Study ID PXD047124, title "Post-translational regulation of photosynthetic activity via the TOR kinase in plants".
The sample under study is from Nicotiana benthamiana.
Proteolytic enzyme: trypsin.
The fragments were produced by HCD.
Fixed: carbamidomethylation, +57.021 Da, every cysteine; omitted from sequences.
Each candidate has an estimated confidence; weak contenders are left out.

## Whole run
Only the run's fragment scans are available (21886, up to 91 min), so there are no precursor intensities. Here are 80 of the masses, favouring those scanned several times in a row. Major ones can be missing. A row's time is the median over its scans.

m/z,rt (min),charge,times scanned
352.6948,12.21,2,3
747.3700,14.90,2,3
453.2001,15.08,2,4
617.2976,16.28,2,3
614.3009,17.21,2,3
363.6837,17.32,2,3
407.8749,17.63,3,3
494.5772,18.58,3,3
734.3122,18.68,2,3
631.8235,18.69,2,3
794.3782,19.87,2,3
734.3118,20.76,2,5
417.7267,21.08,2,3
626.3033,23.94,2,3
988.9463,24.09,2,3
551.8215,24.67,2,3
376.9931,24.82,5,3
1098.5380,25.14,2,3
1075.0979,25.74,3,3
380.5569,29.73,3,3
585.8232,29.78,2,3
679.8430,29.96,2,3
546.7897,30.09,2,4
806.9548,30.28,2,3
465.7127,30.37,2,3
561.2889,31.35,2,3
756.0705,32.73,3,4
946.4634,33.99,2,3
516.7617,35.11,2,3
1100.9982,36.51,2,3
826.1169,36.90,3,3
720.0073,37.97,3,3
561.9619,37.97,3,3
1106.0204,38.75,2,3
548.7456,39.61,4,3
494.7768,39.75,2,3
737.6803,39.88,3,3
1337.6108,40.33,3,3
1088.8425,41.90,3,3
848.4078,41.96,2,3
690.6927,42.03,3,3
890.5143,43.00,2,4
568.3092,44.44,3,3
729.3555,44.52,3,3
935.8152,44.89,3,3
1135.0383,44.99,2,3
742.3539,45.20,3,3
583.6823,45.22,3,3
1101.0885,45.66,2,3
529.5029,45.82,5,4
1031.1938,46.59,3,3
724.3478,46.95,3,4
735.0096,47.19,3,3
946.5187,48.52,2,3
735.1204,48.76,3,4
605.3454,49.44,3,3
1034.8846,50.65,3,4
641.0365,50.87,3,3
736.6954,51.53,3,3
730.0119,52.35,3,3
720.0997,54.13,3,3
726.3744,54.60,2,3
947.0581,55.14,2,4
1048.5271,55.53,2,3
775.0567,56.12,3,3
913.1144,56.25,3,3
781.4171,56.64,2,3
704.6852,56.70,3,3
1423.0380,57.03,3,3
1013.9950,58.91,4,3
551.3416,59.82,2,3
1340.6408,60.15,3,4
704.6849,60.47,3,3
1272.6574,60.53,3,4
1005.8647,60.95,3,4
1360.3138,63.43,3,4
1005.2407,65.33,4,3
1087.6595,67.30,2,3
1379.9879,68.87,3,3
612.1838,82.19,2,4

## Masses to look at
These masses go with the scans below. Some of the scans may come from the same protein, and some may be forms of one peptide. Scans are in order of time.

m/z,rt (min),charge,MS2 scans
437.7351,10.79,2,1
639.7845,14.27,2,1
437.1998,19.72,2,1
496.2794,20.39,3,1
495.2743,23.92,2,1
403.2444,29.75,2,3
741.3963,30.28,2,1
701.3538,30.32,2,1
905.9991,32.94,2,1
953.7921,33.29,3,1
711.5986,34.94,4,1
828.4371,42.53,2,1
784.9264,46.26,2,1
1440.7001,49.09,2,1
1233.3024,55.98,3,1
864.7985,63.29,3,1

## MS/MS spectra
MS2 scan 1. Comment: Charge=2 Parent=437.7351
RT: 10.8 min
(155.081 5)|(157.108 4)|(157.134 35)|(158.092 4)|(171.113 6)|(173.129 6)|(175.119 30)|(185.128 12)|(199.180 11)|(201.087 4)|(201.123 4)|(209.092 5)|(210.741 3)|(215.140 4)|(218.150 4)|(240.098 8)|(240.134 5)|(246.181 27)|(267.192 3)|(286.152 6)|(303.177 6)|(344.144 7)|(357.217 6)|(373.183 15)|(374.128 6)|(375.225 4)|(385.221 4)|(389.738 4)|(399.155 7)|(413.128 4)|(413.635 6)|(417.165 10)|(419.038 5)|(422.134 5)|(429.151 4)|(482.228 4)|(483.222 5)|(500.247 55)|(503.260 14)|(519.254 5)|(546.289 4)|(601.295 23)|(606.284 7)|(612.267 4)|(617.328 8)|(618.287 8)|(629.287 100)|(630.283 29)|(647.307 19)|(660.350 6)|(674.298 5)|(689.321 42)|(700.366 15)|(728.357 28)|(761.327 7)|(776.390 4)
Best match: REVDEVK
Chance of being right: 0.98
From: Coatomer subunit alpha (LOC104241265, A0A1U7XY02, Nicotiana sylvestris)
Ion assignments: 246.18 (y2) | 286.15 (b2) | 344.14 (EVD internal) | 357.22 (y3-H2O) | 375.23 (y3) | 385.22 (b3) | 483.22 (b4-NH3) | 500.25 (b4) | 601.30 (a5) | 612.27 (b5-NH3) | 629.29 (b5) | 700.37 (a6) | 728.36 (b6)

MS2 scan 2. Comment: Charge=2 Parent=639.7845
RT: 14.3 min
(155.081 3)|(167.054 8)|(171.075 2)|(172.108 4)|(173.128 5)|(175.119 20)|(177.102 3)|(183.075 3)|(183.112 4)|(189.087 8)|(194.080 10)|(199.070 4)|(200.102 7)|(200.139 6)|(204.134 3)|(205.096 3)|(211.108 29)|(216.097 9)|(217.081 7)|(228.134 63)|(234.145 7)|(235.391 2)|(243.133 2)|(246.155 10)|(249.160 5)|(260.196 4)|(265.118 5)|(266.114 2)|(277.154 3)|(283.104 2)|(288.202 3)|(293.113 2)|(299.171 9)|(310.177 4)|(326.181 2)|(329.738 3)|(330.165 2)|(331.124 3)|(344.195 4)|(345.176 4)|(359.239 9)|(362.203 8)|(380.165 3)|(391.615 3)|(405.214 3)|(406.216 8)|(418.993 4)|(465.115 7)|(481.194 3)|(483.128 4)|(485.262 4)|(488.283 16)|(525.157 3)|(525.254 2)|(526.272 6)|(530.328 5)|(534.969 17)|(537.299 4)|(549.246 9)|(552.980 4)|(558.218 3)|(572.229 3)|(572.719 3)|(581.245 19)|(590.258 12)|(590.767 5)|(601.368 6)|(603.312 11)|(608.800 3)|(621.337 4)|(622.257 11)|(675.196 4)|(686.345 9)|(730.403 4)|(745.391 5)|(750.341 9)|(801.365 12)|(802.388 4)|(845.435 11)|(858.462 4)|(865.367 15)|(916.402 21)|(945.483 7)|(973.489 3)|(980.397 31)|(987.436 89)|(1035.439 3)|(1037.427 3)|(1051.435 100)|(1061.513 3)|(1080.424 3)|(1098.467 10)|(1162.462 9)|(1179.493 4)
Best match: VQADDM(ox)DELAR
Chance of being right: 0.99
From: Ferredoxin--nitrite reductase, chloroplastic (LOC107798816, A0A1S4AL04, Nicotiana tabacum)
Ion assignments: 172.11 (QA-CO internal) | 175.12 (y1) | 200.10 (QA internal) | 200.14 (a2) | 211.11 (b2-NH3) | 228.13 (b2) | 243.13 (EL internal) | 246.16 (y2) | 299.17 (b3) | 359.24 (y3) | 488.28 (y4) | 581.25 (y10-H2O^2) | 603.31 (y5) | 686.35 (y6-CH4SO) | 750.34 (y6) | 865.37 (y7) | 916.40 (y8-CH4SO) | 980.40 (y8) | 987.44 (y9-CH4SO) | 1051.44 (y9) | 1162.46 (y10-NH3) | 1179.49 (y10)

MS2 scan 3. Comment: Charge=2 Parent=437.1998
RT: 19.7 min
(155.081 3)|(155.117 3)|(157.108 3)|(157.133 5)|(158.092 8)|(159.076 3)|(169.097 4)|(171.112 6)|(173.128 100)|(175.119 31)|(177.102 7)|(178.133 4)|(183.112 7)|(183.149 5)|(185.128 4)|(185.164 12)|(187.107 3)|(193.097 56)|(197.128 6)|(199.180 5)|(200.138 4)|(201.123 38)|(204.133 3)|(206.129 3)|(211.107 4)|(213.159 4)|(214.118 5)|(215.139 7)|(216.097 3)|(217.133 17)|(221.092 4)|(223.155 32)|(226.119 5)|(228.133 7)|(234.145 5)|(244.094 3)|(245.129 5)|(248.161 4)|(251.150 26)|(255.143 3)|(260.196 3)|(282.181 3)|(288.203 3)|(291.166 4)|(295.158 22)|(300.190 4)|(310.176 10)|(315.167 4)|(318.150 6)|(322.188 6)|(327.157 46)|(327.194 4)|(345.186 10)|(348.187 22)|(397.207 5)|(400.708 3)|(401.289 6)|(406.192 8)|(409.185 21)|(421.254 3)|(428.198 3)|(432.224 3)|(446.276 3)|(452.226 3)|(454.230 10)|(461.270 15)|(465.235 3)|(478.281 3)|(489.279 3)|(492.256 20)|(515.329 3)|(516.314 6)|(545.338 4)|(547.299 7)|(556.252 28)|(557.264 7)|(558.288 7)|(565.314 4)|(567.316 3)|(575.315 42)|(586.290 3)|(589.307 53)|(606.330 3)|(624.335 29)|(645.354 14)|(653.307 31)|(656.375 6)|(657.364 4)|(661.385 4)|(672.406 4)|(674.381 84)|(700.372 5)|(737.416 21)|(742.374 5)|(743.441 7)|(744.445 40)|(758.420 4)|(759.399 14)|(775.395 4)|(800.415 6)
Best match: GYPFSM(ox)R
Chance of being right: 0.95
From: UDP-arabinopyranose mutase (LOC107823086, A0A1S4CVB2, Nicotiana tabacum)
Ion assignments: 157.11 (y1-H2O) | 158.09 (y1-NH3) | 175.12 (y1) | 193.10 (a2) | 221.09 (b2) | 295.16 (y5-CH4SO^2) | 327.16 (y5^2) | 345.19 (y3-CH4SO) | 409.19 (y3) | 428.20 (precursor-H2O^2) | 492.26 (y4-CH4SO) | 556.25 (y4) | 589.31 (y5-CH4SO) | 653.31 (y5)
Probable co-eluting peptide: HLGIGSYK, 2+, precursor 437.74. Ions: 251.15 (b2) | 310.18 (y2) | 397.21 (y3) | 421.25 (b4) | 454.23 (y4) | 567.32 (y5) | 624.34 (y6) | 737.42 (y7)

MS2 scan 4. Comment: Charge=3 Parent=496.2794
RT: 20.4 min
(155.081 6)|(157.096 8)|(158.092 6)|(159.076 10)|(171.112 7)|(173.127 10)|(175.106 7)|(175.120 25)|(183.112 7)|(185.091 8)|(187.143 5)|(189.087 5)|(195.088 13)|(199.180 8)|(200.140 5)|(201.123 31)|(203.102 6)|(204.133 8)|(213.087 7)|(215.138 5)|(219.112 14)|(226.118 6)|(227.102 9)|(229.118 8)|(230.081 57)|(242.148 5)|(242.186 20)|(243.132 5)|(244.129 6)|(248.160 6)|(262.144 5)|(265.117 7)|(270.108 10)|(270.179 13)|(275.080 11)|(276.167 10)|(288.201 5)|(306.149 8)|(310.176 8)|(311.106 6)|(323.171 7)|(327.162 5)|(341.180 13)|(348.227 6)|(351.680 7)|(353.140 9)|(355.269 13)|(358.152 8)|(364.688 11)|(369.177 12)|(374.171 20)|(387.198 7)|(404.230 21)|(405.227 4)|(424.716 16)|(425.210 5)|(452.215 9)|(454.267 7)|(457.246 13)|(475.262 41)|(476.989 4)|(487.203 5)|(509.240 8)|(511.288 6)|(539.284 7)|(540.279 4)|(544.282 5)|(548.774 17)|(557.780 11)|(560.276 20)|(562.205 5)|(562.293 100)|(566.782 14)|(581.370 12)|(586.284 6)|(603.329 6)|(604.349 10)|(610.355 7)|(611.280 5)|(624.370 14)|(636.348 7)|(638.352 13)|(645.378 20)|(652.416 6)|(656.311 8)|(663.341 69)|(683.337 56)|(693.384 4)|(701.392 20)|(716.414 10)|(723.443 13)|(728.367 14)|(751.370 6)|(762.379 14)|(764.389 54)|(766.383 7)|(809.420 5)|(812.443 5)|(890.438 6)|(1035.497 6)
Best match: LKLPN(deam)GVTTSAQTR
Chance of being right: 0.95
From: Ferredoxin--nitrite reductase, chloroplastic (LOC107798816, A0A1S4AL04, Nicotiana tabacum)
Ion assignments: 158.09 (y1-NH3) | 175.12 (y1) | 242.19 (b2) | 270.11 (PN(deam)G internal) | 276.17 (y2) | 323.17 (y6-H2O^2) | 355.27 (b3) | 369.18 (PN(deam)GV internal) | 387.20 (y3-NH3) | 454.27 (b9-H2O^2) | 457.25 (y4-H2O) | 475.26 (y4) | 544.28 (y5-H2O) | 557.78 (y11-H2O^2) | 562.29 (y5) | 566.78 (y11^2) | 624.37 (b6) | 663.34 (y6) | 723.44 (b7) | 764.39 (y7) | 1035.50 (y10)

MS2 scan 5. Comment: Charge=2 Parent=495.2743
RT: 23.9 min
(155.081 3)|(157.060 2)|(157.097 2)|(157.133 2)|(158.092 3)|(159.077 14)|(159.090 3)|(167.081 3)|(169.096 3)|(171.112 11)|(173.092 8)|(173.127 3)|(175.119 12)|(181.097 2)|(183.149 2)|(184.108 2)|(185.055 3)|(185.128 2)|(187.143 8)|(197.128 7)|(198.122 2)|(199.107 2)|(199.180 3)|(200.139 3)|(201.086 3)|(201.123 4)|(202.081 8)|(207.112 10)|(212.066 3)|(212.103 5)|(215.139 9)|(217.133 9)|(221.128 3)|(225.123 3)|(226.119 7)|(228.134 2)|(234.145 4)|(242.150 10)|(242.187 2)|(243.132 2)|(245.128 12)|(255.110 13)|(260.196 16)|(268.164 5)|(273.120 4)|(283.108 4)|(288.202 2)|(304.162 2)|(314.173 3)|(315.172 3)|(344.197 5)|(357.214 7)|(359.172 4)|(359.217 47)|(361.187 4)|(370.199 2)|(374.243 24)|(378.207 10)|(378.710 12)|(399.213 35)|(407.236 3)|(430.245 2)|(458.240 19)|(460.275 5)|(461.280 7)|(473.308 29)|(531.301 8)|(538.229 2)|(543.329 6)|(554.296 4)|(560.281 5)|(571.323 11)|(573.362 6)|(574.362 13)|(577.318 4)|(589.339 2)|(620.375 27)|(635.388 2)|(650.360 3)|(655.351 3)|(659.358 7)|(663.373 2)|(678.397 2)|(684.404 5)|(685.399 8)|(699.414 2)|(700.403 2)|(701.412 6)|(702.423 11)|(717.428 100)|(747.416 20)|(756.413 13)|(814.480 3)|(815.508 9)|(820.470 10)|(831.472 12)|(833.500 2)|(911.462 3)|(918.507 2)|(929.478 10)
Best match: ASNPFVNLK
Chance of being right: 0.99
From: UDP-arabinopyranose mutase (LOC107823086, A0A1S4CVB2, Nicotiana tabacum)
Ion assignments: 159.08 (b2) | 242.19 (y2-H2O) | 245.13 (a3) | 255.11 (b3-H2O) | 260.20 (y2) | 273.12 (b3) | 344.20 (PFV internal) | 357.21 (y3-NH3) | 359.17 (NPF internal) | 359.22 (y6^2) | 361.19 (FVN internal) | 374.24 (y3) | 458.24 (NPFV internal) | 473.31 (y4) | 571.32 (PFVNL internal) | 620.38 (y5) | 700.40 (y6-NH3) | 717.43 (y6) | 831.47 (y7) | 918.51 (y8)

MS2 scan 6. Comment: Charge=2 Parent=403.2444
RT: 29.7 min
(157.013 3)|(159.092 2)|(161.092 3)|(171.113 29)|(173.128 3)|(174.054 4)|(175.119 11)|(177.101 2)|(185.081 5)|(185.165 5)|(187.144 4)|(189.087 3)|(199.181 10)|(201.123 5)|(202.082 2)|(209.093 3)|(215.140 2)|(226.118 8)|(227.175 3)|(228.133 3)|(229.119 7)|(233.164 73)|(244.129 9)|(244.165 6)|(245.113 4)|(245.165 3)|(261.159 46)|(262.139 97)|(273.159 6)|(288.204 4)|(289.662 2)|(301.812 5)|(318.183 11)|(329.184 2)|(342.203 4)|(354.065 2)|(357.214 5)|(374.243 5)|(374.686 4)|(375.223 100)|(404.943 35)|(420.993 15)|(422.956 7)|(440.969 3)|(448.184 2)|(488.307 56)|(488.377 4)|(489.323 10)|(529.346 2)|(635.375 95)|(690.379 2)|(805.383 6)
Best match: GLFIIDK
Chance of being right: 0.90
From: thioredoxin-dependent peroxiredoxin (LOC104217636, A0A1U7VIR8, Nicotiana sylvestris)
Ion assignments: 171.11 (b2) | 199.18 (II-CO internal) | 201.12 (ID-CO internal) | 227.18 (II internal) | 229.12 (ID internal) | 233.16 (LF-CO internal) | 244.13 (y2-H2O) | 245.11 (y2-NH3) | 261.16 (LF internal) | 262.14 (y2) | 318.18 (b3) | 342.20 (IID internal) | 357.21 (y3-H2O) | 374.24 (LFI internal) | 375.22 (y3) | 488.31 (y4) | 635.38 (y5)

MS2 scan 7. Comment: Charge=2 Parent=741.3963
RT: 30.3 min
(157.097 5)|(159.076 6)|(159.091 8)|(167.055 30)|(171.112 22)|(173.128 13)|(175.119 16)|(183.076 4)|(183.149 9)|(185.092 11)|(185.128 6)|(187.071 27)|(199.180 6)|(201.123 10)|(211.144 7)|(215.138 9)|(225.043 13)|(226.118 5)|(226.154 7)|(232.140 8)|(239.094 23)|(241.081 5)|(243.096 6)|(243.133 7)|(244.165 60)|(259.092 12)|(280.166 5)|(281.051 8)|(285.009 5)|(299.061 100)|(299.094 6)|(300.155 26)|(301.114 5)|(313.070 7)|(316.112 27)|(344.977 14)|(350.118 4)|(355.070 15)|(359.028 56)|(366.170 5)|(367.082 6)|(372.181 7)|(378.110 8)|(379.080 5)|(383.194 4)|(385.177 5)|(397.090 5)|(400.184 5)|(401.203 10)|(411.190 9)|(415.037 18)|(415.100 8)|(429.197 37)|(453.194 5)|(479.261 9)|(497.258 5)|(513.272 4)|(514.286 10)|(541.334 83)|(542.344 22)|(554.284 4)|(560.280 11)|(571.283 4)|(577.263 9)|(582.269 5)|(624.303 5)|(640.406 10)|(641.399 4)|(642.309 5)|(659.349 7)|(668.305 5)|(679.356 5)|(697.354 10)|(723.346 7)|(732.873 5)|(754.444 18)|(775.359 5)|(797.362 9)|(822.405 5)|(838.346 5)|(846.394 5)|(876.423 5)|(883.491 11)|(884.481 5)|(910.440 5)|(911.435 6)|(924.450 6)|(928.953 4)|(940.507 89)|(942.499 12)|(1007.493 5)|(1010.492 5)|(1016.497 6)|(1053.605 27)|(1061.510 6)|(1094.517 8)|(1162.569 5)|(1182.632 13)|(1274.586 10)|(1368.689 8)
Best match: LAEELGDNVPSLPK
Chance of being right: 0.90
From: a variant or close relative of Coatomer subunit alpha (LOC104241265, A0A1U7XY02, Nicotiana sylvestris)
Ion assignments: 185.13 (b2) | 226.15 (y2-H2O) | 244.17 (y2) | 541.33 (y5) | 640.41 (y6) | 754.44 (y7) | 1368.69 (y13)

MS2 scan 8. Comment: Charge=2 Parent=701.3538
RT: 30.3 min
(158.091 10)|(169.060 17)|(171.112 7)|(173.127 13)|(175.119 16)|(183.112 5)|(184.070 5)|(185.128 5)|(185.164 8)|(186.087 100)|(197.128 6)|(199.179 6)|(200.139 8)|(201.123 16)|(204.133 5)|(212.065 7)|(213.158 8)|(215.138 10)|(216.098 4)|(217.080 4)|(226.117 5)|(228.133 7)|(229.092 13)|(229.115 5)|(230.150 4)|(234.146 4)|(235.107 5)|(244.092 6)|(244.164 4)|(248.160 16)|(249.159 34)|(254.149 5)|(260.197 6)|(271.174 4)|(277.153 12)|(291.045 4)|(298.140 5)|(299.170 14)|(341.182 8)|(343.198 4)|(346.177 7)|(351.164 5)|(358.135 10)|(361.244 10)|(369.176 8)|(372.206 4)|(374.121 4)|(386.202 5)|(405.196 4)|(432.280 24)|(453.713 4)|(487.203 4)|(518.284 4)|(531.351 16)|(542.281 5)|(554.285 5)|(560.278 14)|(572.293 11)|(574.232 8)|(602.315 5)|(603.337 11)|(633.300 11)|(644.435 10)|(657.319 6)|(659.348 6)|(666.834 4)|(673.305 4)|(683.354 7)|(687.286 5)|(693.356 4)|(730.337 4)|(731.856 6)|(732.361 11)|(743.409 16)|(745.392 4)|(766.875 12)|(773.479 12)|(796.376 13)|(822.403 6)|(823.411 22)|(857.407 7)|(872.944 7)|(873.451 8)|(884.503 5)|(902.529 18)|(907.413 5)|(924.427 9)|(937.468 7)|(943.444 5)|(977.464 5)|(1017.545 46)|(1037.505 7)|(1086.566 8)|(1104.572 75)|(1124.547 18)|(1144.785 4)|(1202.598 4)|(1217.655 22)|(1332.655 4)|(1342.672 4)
Best match: YLSLQYDIEEK isolated at M+1
Chance of being right: 0.90
From: Outer envelope pore protein 37, chloroplastic (LOC104225684, A0A1U7W733, Nicotiana sylvestris)
Ion assignments: 249.16 (a2) | 277.15 (b2) | 346.18 (b3-H2O) | 405.20 (y3) | 453.71 (y7-H2O^2) | 518.28 (y4) | 633.30 (y5) | 796.38 (y6) | 907.41 (y7-NH3) | 924.43 (y7) | 1037.51 (y8) | 1124.55 (y9)

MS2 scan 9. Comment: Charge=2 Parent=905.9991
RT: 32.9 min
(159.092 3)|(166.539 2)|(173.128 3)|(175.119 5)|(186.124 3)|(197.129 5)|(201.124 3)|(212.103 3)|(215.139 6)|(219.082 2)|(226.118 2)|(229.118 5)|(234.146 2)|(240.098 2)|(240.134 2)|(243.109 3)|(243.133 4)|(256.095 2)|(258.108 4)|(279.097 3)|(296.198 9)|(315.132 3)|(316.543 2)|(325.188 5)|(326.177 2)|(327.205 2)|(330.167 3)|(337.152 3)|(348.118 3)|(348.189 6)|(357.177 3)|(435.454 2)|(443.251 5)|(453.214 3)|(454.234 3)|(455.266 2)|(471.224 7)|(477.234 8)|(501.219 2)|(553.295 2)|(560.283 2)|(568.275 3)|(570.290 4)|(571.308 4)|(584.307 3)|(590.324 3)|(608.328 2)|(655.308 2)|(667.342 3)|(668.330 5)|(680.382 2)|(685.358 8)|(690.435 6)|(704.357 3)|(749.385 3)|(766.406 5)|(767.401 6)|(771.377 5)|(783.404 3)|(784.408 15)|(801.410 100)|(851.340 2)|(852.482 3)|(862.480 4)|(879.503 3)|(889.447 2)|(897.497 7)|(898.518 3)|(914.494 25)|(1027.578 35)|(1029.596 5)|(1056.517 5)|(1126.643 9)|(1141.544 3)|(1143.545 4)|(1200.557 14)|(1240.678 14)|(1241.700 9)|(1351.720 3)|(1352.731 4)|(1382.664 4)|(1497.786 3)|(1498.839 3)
Best match: LTVEQNIIIPNVENSK
Chance of being right: 0.99
From: a variant or close relative of Ferredoxin--nitrite reductase, chloroplastic (LOC107798816, A0A1S4AL04, Nicotiana tabacum)
Ion assignments: 197.13 (b2-H2O) | 215.14 (b2) | 234.15 (y2) | 296.20 (b3-H2O) | 325.19 (IPN internal) | 330.17 (TVE internal) | 348.19 (y3) | 357.18 (VEQ internal) | 443.25 (b4) | 471.22 (VEQN internal) | 477.23 (y4) | 553.30 (b5-H2O) | 571.31 (b5) | 667.34 (b6-H2O) | 668.33 (b6-NH3) | 685.36 (b6) | 749.39 (y13^2) | 897.50 (precursor-NH3^2) | 1126.64 (y10) | 1240.68 (y11) | 1351.72 (y12-NH3) | 1352.73 (y12-NH3 iso1) | 1497.79 (y13)

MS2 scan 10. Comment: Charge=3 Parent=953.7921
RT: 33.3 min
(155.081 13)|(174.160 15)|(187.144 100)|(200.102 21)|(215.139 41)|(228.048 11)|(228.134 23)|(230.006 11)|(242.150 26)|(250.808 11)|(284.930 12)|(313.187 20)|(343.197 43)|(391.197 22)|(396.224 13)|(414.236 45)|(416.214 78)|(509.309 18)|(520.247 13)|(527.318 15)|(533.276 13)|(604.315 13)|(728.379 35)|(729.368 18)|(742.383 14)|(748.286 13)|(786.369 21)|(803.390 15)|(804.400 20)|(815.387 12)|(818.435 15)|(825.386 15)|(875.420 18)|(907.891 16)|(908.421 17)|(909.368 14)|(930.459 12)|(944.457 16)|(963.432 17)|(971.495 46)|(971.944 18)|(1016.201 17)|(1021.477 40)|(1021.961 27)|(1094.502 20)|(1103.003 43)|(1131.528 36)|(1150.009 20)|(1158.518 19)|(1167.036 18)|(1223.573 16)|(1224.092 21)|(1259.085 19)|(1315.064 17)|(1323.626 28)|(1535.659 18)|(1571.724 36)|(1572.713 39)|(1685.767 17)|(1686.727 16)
Best match: TLQALQYVQENPDEVCPAGW(ox)KPGDK
Chance of being right: 0.65
Other possibilities: TLQALQYVQENPDEVCP(ox)AGWKPGDK (prob. 0.10)
The site of the modification is ambiguous.
From: a variant or close relative of thioredoxin-dependent peroxiredoxin (LOC104217636, A0A1U7VIR8, Nicotiana sylvestris), if the peptide is right
Ion assignments, assuming the first: 155.08 (PG internal) | 187.14 (a2) | 200.10 (QA internal) | 215.14 (b2) | 228.13 (VQ internal) | 242.15 (LQ internal) | 313.19 (LQA internal) | 343.20 (b3) | 391.20 (QYV internal) | 396.22 (b4-H2O) | 414.24 (b4) | 416.21 (y4) | 509.31 (b5-H2O) | 527.32 (b5) | 728.38 (y6-H2O) | 729.37 (y6-NH3) | 786.37 (y14^2) | 803.39 (y7) | 818.44 (b7) | 907.89 (y16^2) | 963.43 (y17-NH3^2) | 971.50 (y9) | 971.94 (y17^2) | 1021.48 (y18^2) | 1094.50 (y19-NH3^2) | 1103.00 (y19^2) | 1131.53 (y10) | 1158.52 (y20-NH3^2) | 1167.04 (y20^2) | 1223.57 (y21^2) | 1259.09 (y22^2) | 1571.72 (y14) | 1685.77 (y15)

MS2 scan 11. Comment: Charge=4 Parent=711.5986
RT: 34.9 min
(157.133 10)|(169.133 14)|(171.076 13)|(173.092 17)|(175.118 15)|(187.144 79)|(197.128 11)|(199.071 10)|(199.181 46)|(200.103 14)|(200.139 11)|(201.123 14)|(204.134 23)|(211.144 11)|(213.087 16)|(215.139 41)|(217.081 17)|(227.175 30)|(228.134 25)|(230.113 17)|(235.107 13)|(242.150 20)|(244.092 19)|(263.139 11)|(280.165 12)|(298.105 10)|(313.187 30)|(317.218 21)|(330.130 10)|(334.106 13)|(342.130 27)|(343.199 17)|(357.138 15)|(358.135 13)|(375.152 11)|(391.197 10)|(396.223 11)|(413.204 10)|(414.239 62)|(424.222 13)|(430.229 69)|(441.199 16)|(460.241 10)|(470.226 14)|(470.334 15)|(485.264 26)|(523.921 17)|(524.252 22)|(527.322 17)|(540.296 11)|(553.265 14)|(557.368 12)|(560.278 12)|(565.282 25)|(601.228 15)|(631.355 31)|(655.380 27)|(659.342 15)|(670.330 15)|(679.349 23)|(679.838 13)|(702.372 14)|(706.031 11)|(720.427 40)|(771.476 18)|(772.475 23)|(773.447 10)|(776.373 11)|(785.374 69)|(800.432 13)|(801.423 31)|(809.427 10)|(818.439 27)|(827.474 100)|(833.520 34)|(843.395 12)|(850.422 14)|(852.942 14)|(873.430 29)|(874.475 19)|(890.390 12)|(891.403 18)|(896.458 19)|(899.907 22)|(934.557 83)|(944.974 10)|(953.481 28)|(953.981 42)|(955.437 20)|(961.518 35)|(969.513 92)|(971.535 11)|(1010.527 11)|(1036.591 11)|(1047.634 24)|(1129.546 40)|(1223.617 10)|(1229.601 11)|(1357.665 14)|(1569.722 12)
Best match: TLQALQYVQDNPDEVCPAGWKPGEK
Chance of being right: 0.99
From: thioredoxin-dependent peroxiredoxin (LOC104217636, A0A1U7VIR8, Nicotiana sylvestris)
Ion assignments: 187.14 (a2) | 197.13 (b2-H2O) | 215.14 (b2) | 313.19 (LQA internal) | 342.13 (PDE internal) | 343.20 (b3) | 358.14 (QDN internal) | 391.20 (QYV internal) | 396.22 (b4-H2O) | 413.20 (y4-NH3) | 414.24 (b4) | 430.23 (y4) | 441.20 (PDEV internal) | 485.26 (y9^2) | 523.92 (y14^3) | 524.25 (y14^3 iso1) | 527.32 (b5) | 540.30 (PAGWK internal) | 565.28 (y10^2) | 601.23 (PDEVC internal) | 655.38 (b6) | 670.33 (y12-H2O^2) | 776.37 (y14-H2O^2) | 785.37 (y14^2) | 800.43 (b7-H2O) | 801.42 (y7) | 818.44 (b7) | 891.40 (y16-NH3^2) | 899.91 (y16^2) | 955.44 (y17-NH3^2) | 969.51 (y9) | 1129.55 (y10) | 1357.67 (y12) | 1569.72 (y14)
Probable co-eluting peptide: EADFSTDDLILGK, 2+, precursor 712.35. Ions: 204.13 (y2) | 317.22 (y3) | 773.45 (y7) | 961.52 (y9) | 1223.62 (y11)

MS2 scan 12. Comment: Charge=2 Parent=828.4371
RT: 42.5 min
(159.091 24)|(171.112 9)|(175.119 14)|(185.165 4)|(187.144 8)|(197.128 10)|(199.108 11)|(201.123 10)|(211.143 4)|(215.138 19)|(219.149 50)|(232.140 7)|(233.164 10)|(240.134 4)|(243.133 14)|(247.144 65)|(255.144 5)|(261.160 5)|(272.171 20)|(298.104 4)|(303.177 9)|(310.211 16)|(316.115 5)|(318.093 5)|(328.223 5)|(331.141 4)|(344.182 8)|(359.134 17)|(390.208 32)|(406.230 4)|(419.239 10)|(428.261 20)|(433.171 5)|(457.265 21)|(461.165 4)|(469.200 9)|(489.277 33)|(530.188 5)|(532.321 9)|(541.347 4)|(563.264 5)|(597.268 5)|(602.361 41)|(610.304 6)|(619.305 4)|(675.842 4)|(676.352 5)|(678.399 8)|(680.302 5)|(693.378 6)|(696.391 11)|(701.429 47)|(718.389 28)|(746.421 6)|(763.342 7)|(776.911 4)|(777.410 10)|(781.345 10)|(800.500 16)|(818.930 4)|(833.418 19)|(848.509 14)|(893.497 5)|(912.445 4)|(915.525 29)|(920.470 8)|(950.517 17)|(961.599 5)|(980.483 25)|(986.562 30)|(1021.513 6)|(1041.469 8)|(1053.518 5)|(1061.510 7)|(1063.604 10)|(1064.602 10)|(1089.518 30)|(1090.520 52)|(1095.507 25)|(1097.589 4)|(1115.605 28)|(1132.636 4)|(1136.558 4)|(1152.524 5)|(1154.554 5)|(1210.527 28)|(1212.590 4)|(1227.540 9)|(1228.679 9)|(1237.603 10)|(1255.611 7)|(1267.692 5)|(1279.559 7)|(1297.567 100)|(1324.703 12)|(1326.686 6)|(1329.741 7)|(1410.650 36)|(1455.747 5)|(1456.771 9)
Best match: (pyro)-QEGYSFIGLHIPVGR
Chance of being right: 0.90
From: Ferredoxin--nitrite reductase, chloroplastic (LOC107798816, A0A1S4AL04, Nicotiana tabacum)
Ion assignments: 175.12 (y1) | 232.14 (y2) | 298.10 (b3) | 428.26 (y4) | 433.17 (a4) | 461.17 (b4) | 530.19 (b5-H2O) | 541.35 (y5) | 678.40 (y6) | 848.51 (y8) | 961.60 (y9)
Probable co-eluting peptide: LTLEPAAGGDQTTLEADVVLVSAGR, 3+, precursor 828.44. Ions: 215.14 (b2) | 303.18 (y3) | 328.22 (b3) | 390.21 (y4) | 457.27 (b4) | 489.28 (y5) | 602.36 (y6) | 696.39 (b7) | 701.43 (y7) | 800.50 (y8) | 915.53 (y9) | 986.56 (y10) | 1053.52 (b11) | 1115.61 (y11) | 1255.61 (b13) | 1329.74 (y13)

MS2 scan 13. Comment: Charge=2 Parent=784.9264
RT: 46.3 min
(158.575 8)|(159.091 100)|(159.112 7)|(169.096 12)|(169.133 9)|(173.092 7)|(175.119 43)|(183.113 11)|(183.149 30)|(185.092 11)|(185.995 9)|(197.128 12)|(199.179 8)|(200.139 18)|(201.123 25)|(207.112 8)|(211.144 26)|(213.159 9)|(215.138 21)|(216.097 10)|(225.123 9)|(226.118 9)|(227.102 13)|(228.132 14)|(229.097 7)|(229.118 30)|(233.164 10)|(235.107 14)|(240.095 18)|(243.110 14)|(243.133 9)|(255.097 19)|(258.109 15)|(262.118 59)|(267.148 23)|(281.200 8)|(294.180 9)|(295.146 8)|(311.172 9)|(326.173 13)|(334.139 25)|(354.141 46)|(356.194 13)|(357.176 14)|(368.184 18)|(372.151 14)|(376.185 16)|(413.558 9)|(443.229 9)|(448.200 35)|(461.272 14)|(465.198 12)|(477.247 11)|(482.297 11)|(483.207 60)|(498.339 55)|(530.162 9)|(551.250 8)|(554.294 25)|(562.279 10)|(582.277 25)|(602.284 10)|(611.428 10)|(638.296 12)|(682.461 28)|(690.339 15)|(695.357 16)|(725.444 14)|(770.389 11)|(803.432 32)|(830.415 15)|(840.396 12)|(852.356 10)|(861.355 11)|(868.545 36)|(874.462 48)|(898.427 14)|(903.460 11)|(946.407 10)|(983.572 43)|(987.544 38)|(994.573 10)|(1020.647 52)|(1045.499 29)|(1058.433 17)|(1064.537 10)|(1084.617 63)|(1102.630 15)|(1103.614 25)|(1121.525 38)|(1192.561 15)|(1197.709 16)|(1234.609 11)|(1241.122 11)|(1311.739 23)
Best match: EQNLTDWALPLLR
Chance of being right: 0.50
Other possibilities: EQNLTDWAIPLLR (prob. 0.50)
Mass alone cannot separate the I and L versions.
From: non-specific serine/threonine protein kinase (LOC104234007, A0A1U7XFS3, Nicotiana sylvestris)
Ion assignments, assuming the first: 159.09 (W immonium) | 175.12 (y1) | 240.10 (b2-H2O) | 258.11 (b2) | 354.14 (b3-H2O) | 356.19 (QNL internal) | 372.15 (b3) | 498.34 (y4) | 611.43 (y5) | 682.46 (y6) | 868.55 (y7) | 983.57 (y8) | 1084.62 (y9) | 1197.71 (y10) | 1311.74 (y11)

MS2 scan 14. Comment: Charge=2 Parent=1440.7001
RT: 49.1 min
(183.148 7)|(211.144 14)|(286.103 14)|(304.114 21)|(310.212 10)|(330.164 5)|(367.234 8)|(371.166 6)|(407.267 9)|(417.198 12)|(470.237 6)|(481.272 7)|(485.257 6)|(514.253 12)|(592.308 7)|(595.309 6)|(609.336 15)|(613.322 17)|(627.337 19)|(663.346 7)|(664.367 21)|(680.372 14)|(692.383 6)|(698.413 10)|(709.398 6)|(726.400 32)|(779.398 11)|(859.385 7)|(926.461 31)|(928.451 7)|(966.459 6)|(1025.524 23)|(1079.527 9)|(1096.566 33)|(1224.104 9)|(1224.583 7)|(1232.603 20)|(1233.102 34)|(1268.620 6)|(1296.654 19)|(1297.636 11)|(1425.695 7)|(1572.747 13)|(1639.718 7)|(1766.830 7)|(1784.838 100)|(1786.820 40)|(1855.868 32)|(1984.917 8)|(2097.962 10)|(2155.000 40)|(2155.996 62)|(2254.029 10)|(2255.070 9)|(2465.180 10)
Best match: SSELPLVGNQAPDFEAEAVFDQEFIK
Chance of being right: 0.99
From: thioredoxin-dependent peroxiredoxin (LOC104217636, A0A1U7VIR8, Nicotiana sylvestris)
Ion assignments: 183.15 (LP-CO internal) | 211.14 (LP internal) | 286.10 (b3-H2O) | 304.11 (b3) | 310.21 (PLV internal) | 330.16 (SEL internal) | 367.23 (PLVG internal) | 371.17 (GNQA internal) | 407.27 (y3) | 417.20 (b4) | 514.25 (b5) | 609.34 (PLVGNQ internal) | 627.34 (b6) | 664.37 (y5) | 698.41 (a7) | 726.40 (b7) | 779.40 (y6) | 926.46 (y7) | 928.45 (y16^2) | 1025.52 (b10) | 1079.53 (b11-NH3) | 1096.57 (b11) | 1224.10 (y22-NH3^2) | 1232.60 (y22^2) | 1233.10 (y22^2 iso1) | 1296.65 (y11) | 1425.70 (y12) | 1572.75 (y13) | 1766.83 (b17-H2O) | 1784.84 (b17) | 1855.87 (b18) | 2097.96 (y18) | 2155.00 (y19) | 2156.00 (y19 iso1) | 2254.03 (y20)

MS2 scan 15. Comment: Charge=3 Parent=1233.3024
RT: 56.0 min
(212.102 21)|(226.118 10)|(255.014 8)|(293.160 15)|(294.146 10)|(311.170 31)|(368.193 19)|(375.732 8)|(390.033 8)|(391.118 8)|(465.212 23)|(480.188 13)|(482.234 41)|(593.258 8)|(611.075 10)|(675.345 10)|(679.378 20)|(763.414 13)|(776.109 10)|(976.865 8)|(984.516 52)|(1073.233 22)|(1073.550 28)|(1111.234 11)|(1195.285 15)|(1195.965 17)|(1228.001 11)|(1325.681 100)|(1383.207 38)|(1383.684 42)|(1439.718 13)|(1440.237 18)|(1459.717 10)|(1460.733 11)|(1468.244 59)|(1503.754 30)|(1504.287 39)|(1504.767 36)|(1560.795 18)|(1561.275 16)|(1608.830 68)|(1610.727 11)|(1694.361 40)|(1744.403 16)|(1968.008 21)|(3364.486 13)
Best match: NPVGNPLAGIDPEEIVDTRPYTNLLSQFITGNSR
Chance of being right: 0.90
From: Ferredoxin--nitrite reductase, chloroplastic (LOC107798816, A0A1S4AL04, Nicotiana tabacum)
Ion assignments: 212.10 (b2) | 293.16 (b3-H2O) | 294.15 (b3-NH3) | 311.17 (b3) | 368.19 (b4) | 465.21 (b5-NH3) | 482.23 (b5) | 675.35 (b7-NH3) | 763.41 (b8) | 984.52 (y17^2) | 1195.29 (y33^3) | 1325.68 (y23^2) | 1383.21 (y24^2) | 1439.72 (y25^2) | 1459.72 (y26-NH3^2) | 1468.24 (y26^2) | 1503.75 (y27^2) | 1608.83 (y29^2) | 1694.36 (y31^2) | 1968.01 (y17)

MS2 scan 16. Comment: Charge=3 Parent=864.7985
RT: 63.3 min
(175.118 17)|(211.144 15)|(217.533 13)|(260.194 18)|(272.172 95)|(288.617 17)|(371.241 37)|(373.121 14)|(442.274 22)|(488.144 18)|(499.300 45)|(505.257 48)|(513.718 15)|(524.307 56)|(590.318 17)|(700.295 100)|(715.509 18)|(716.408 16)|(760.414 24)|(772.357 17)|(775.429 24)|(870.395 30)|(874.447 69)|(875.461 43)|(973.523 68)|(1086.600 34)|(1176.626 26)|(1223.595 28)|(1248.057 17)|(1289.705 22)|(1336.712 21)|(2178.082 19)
Best match: AVPCDDLVPLVVDLLVNNFGAVPR
Chance of being right: 0.90
From: Ferredoxin--nitrite reductase, chloroplastic (LOC107798816, A0A1S4AL04, Nicotiana tabacum)
Ion assignments: 175.12 (y1) | 211.14 (PL internal) | 272.17 (y2) | 371.24 (y3) | 442.27 (y4) | 488.14 (PCDD internal) | 499.30 (y5) | 524.31 (PLVVD internal) | 700.30 (PCDDLV internal) | 760.41 (y7) | 870.40 (b8) | 874.45 (y8) | 973.52 (y9) | 1086.60 (y10)

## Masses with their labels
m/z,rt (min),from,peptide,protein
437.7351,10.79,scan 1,REVDEVK,Coatomer subunit alpha (A0A1U7XY02)
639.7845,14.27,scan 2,VQADDM(ox)DELAR,"Ferredoxin--nitrite reductase, chloroplastic (A0A1S4AL04)"
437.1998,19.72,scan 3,GYPFSM(ox)R,UDP-arabinopyranose mutase (A0A1S4CVB2)
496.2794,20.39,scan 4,LKLPN(deam)GVTTSAQTR,"Ferredoxin--nitrite reductase, chloroplastic (A0A1S4AL04)"
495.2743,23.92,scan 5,ASNPFVNLK,UDP-arabinopyranose mutase (A0A1S4CVB2)
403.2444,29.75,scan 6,GLFIIDK,thioredoxin-dependent peroxiredoxin (A0A1U7VIR8)
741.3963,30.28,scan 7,LAEELGDNVPSLPK,a variant or close relative of Coatomer subunit alpha (A0A1U7XY02)
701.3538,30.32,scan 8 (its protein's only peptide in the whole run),YLSLQYDIEEK isolated at M+1,"Outer envelope pore protein 37, chloroplastic (A0A1U7W733) (rests on one peptide)"
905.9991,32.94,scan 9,LTVEQNIIIPNVENSK,"a variant or close relative of Ferredoxin--nitrite reductase, chloroplastic (A0A1S4AL04)"
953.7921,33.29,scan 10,TLQALQYVQENPDEVCPAGW(ox)KPGDK (uncertain),"a variant or close relative of thioredoxin-dependent peroxiredoxin (A0A1U7VIR8), if the peptide is right"
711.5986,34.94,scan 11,TLQALQYVQDNPDEVCPAGWKPGEK,thioredoxin-dependent peroxiredoxin (A0A1U7VIR8)
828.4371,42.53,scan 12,(pyro)-QEGYSFIGLHIPVGR,"Ferredoxin--nitrite reductase, chloroplastic (A0A1S4AL04)"
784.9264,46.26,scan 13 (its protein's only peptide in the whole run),EQNLTDWALPLLR (I or L uncertain),non-specific serine/threonine protein kinase (A0A1U7XFS3) (rests on one peptide)
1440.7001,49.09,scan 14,SSELPLVGNQAPDFEAEAVFDQEFIK,thioredoxin-dependent peroxiredoxin (A0A1U7VIR8)
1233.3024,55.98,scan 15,NPVGNPLAGIDPEEIVDTRPYTNLLSQFITGNSR,"Ferredoxin--nitrite reductase, chloroplastic (A0A1S4AL04)"
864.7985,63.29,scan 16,AVPCDDLVPLVVDLLVNNFGAVPR,"Ferredoxin--nitrite reductase, chloroplastic (A0A1S4AL04)"

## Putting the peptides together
- Scans 1 and 7: 2 peptides of Coatomer subunit alpha (LOC104241265, A0A1U7XY02, Nicotiana sylvestris) or of its close relatives.
- Scans 2, 4, 9, 12, 15 and 16: 6 peptides of Ferredoxin--nitrite reductase, chloroplastic (LOC107798816, A0A1S4AL04, Nicotiana tabacum) or of its close relatives.
- Scans 3 and 5: 2 peptides of UDP-arabinopyranose mutase (LOC107823086, A0A1S4CVB2, Nicotiana tabacum). These scans cover residues 149-155 and 266-274 of its 359 residues.
- Scans 6, 11 and 14: 3 peptides of thioredoxin-dependent peroxiredoxin (LOC104217636, A0A1U7VIR8, Nicotiana sylvestris). These scans cover residues 73-98, 200-206 and 230-254 of its 270 residues. Scan 10 may belong here too.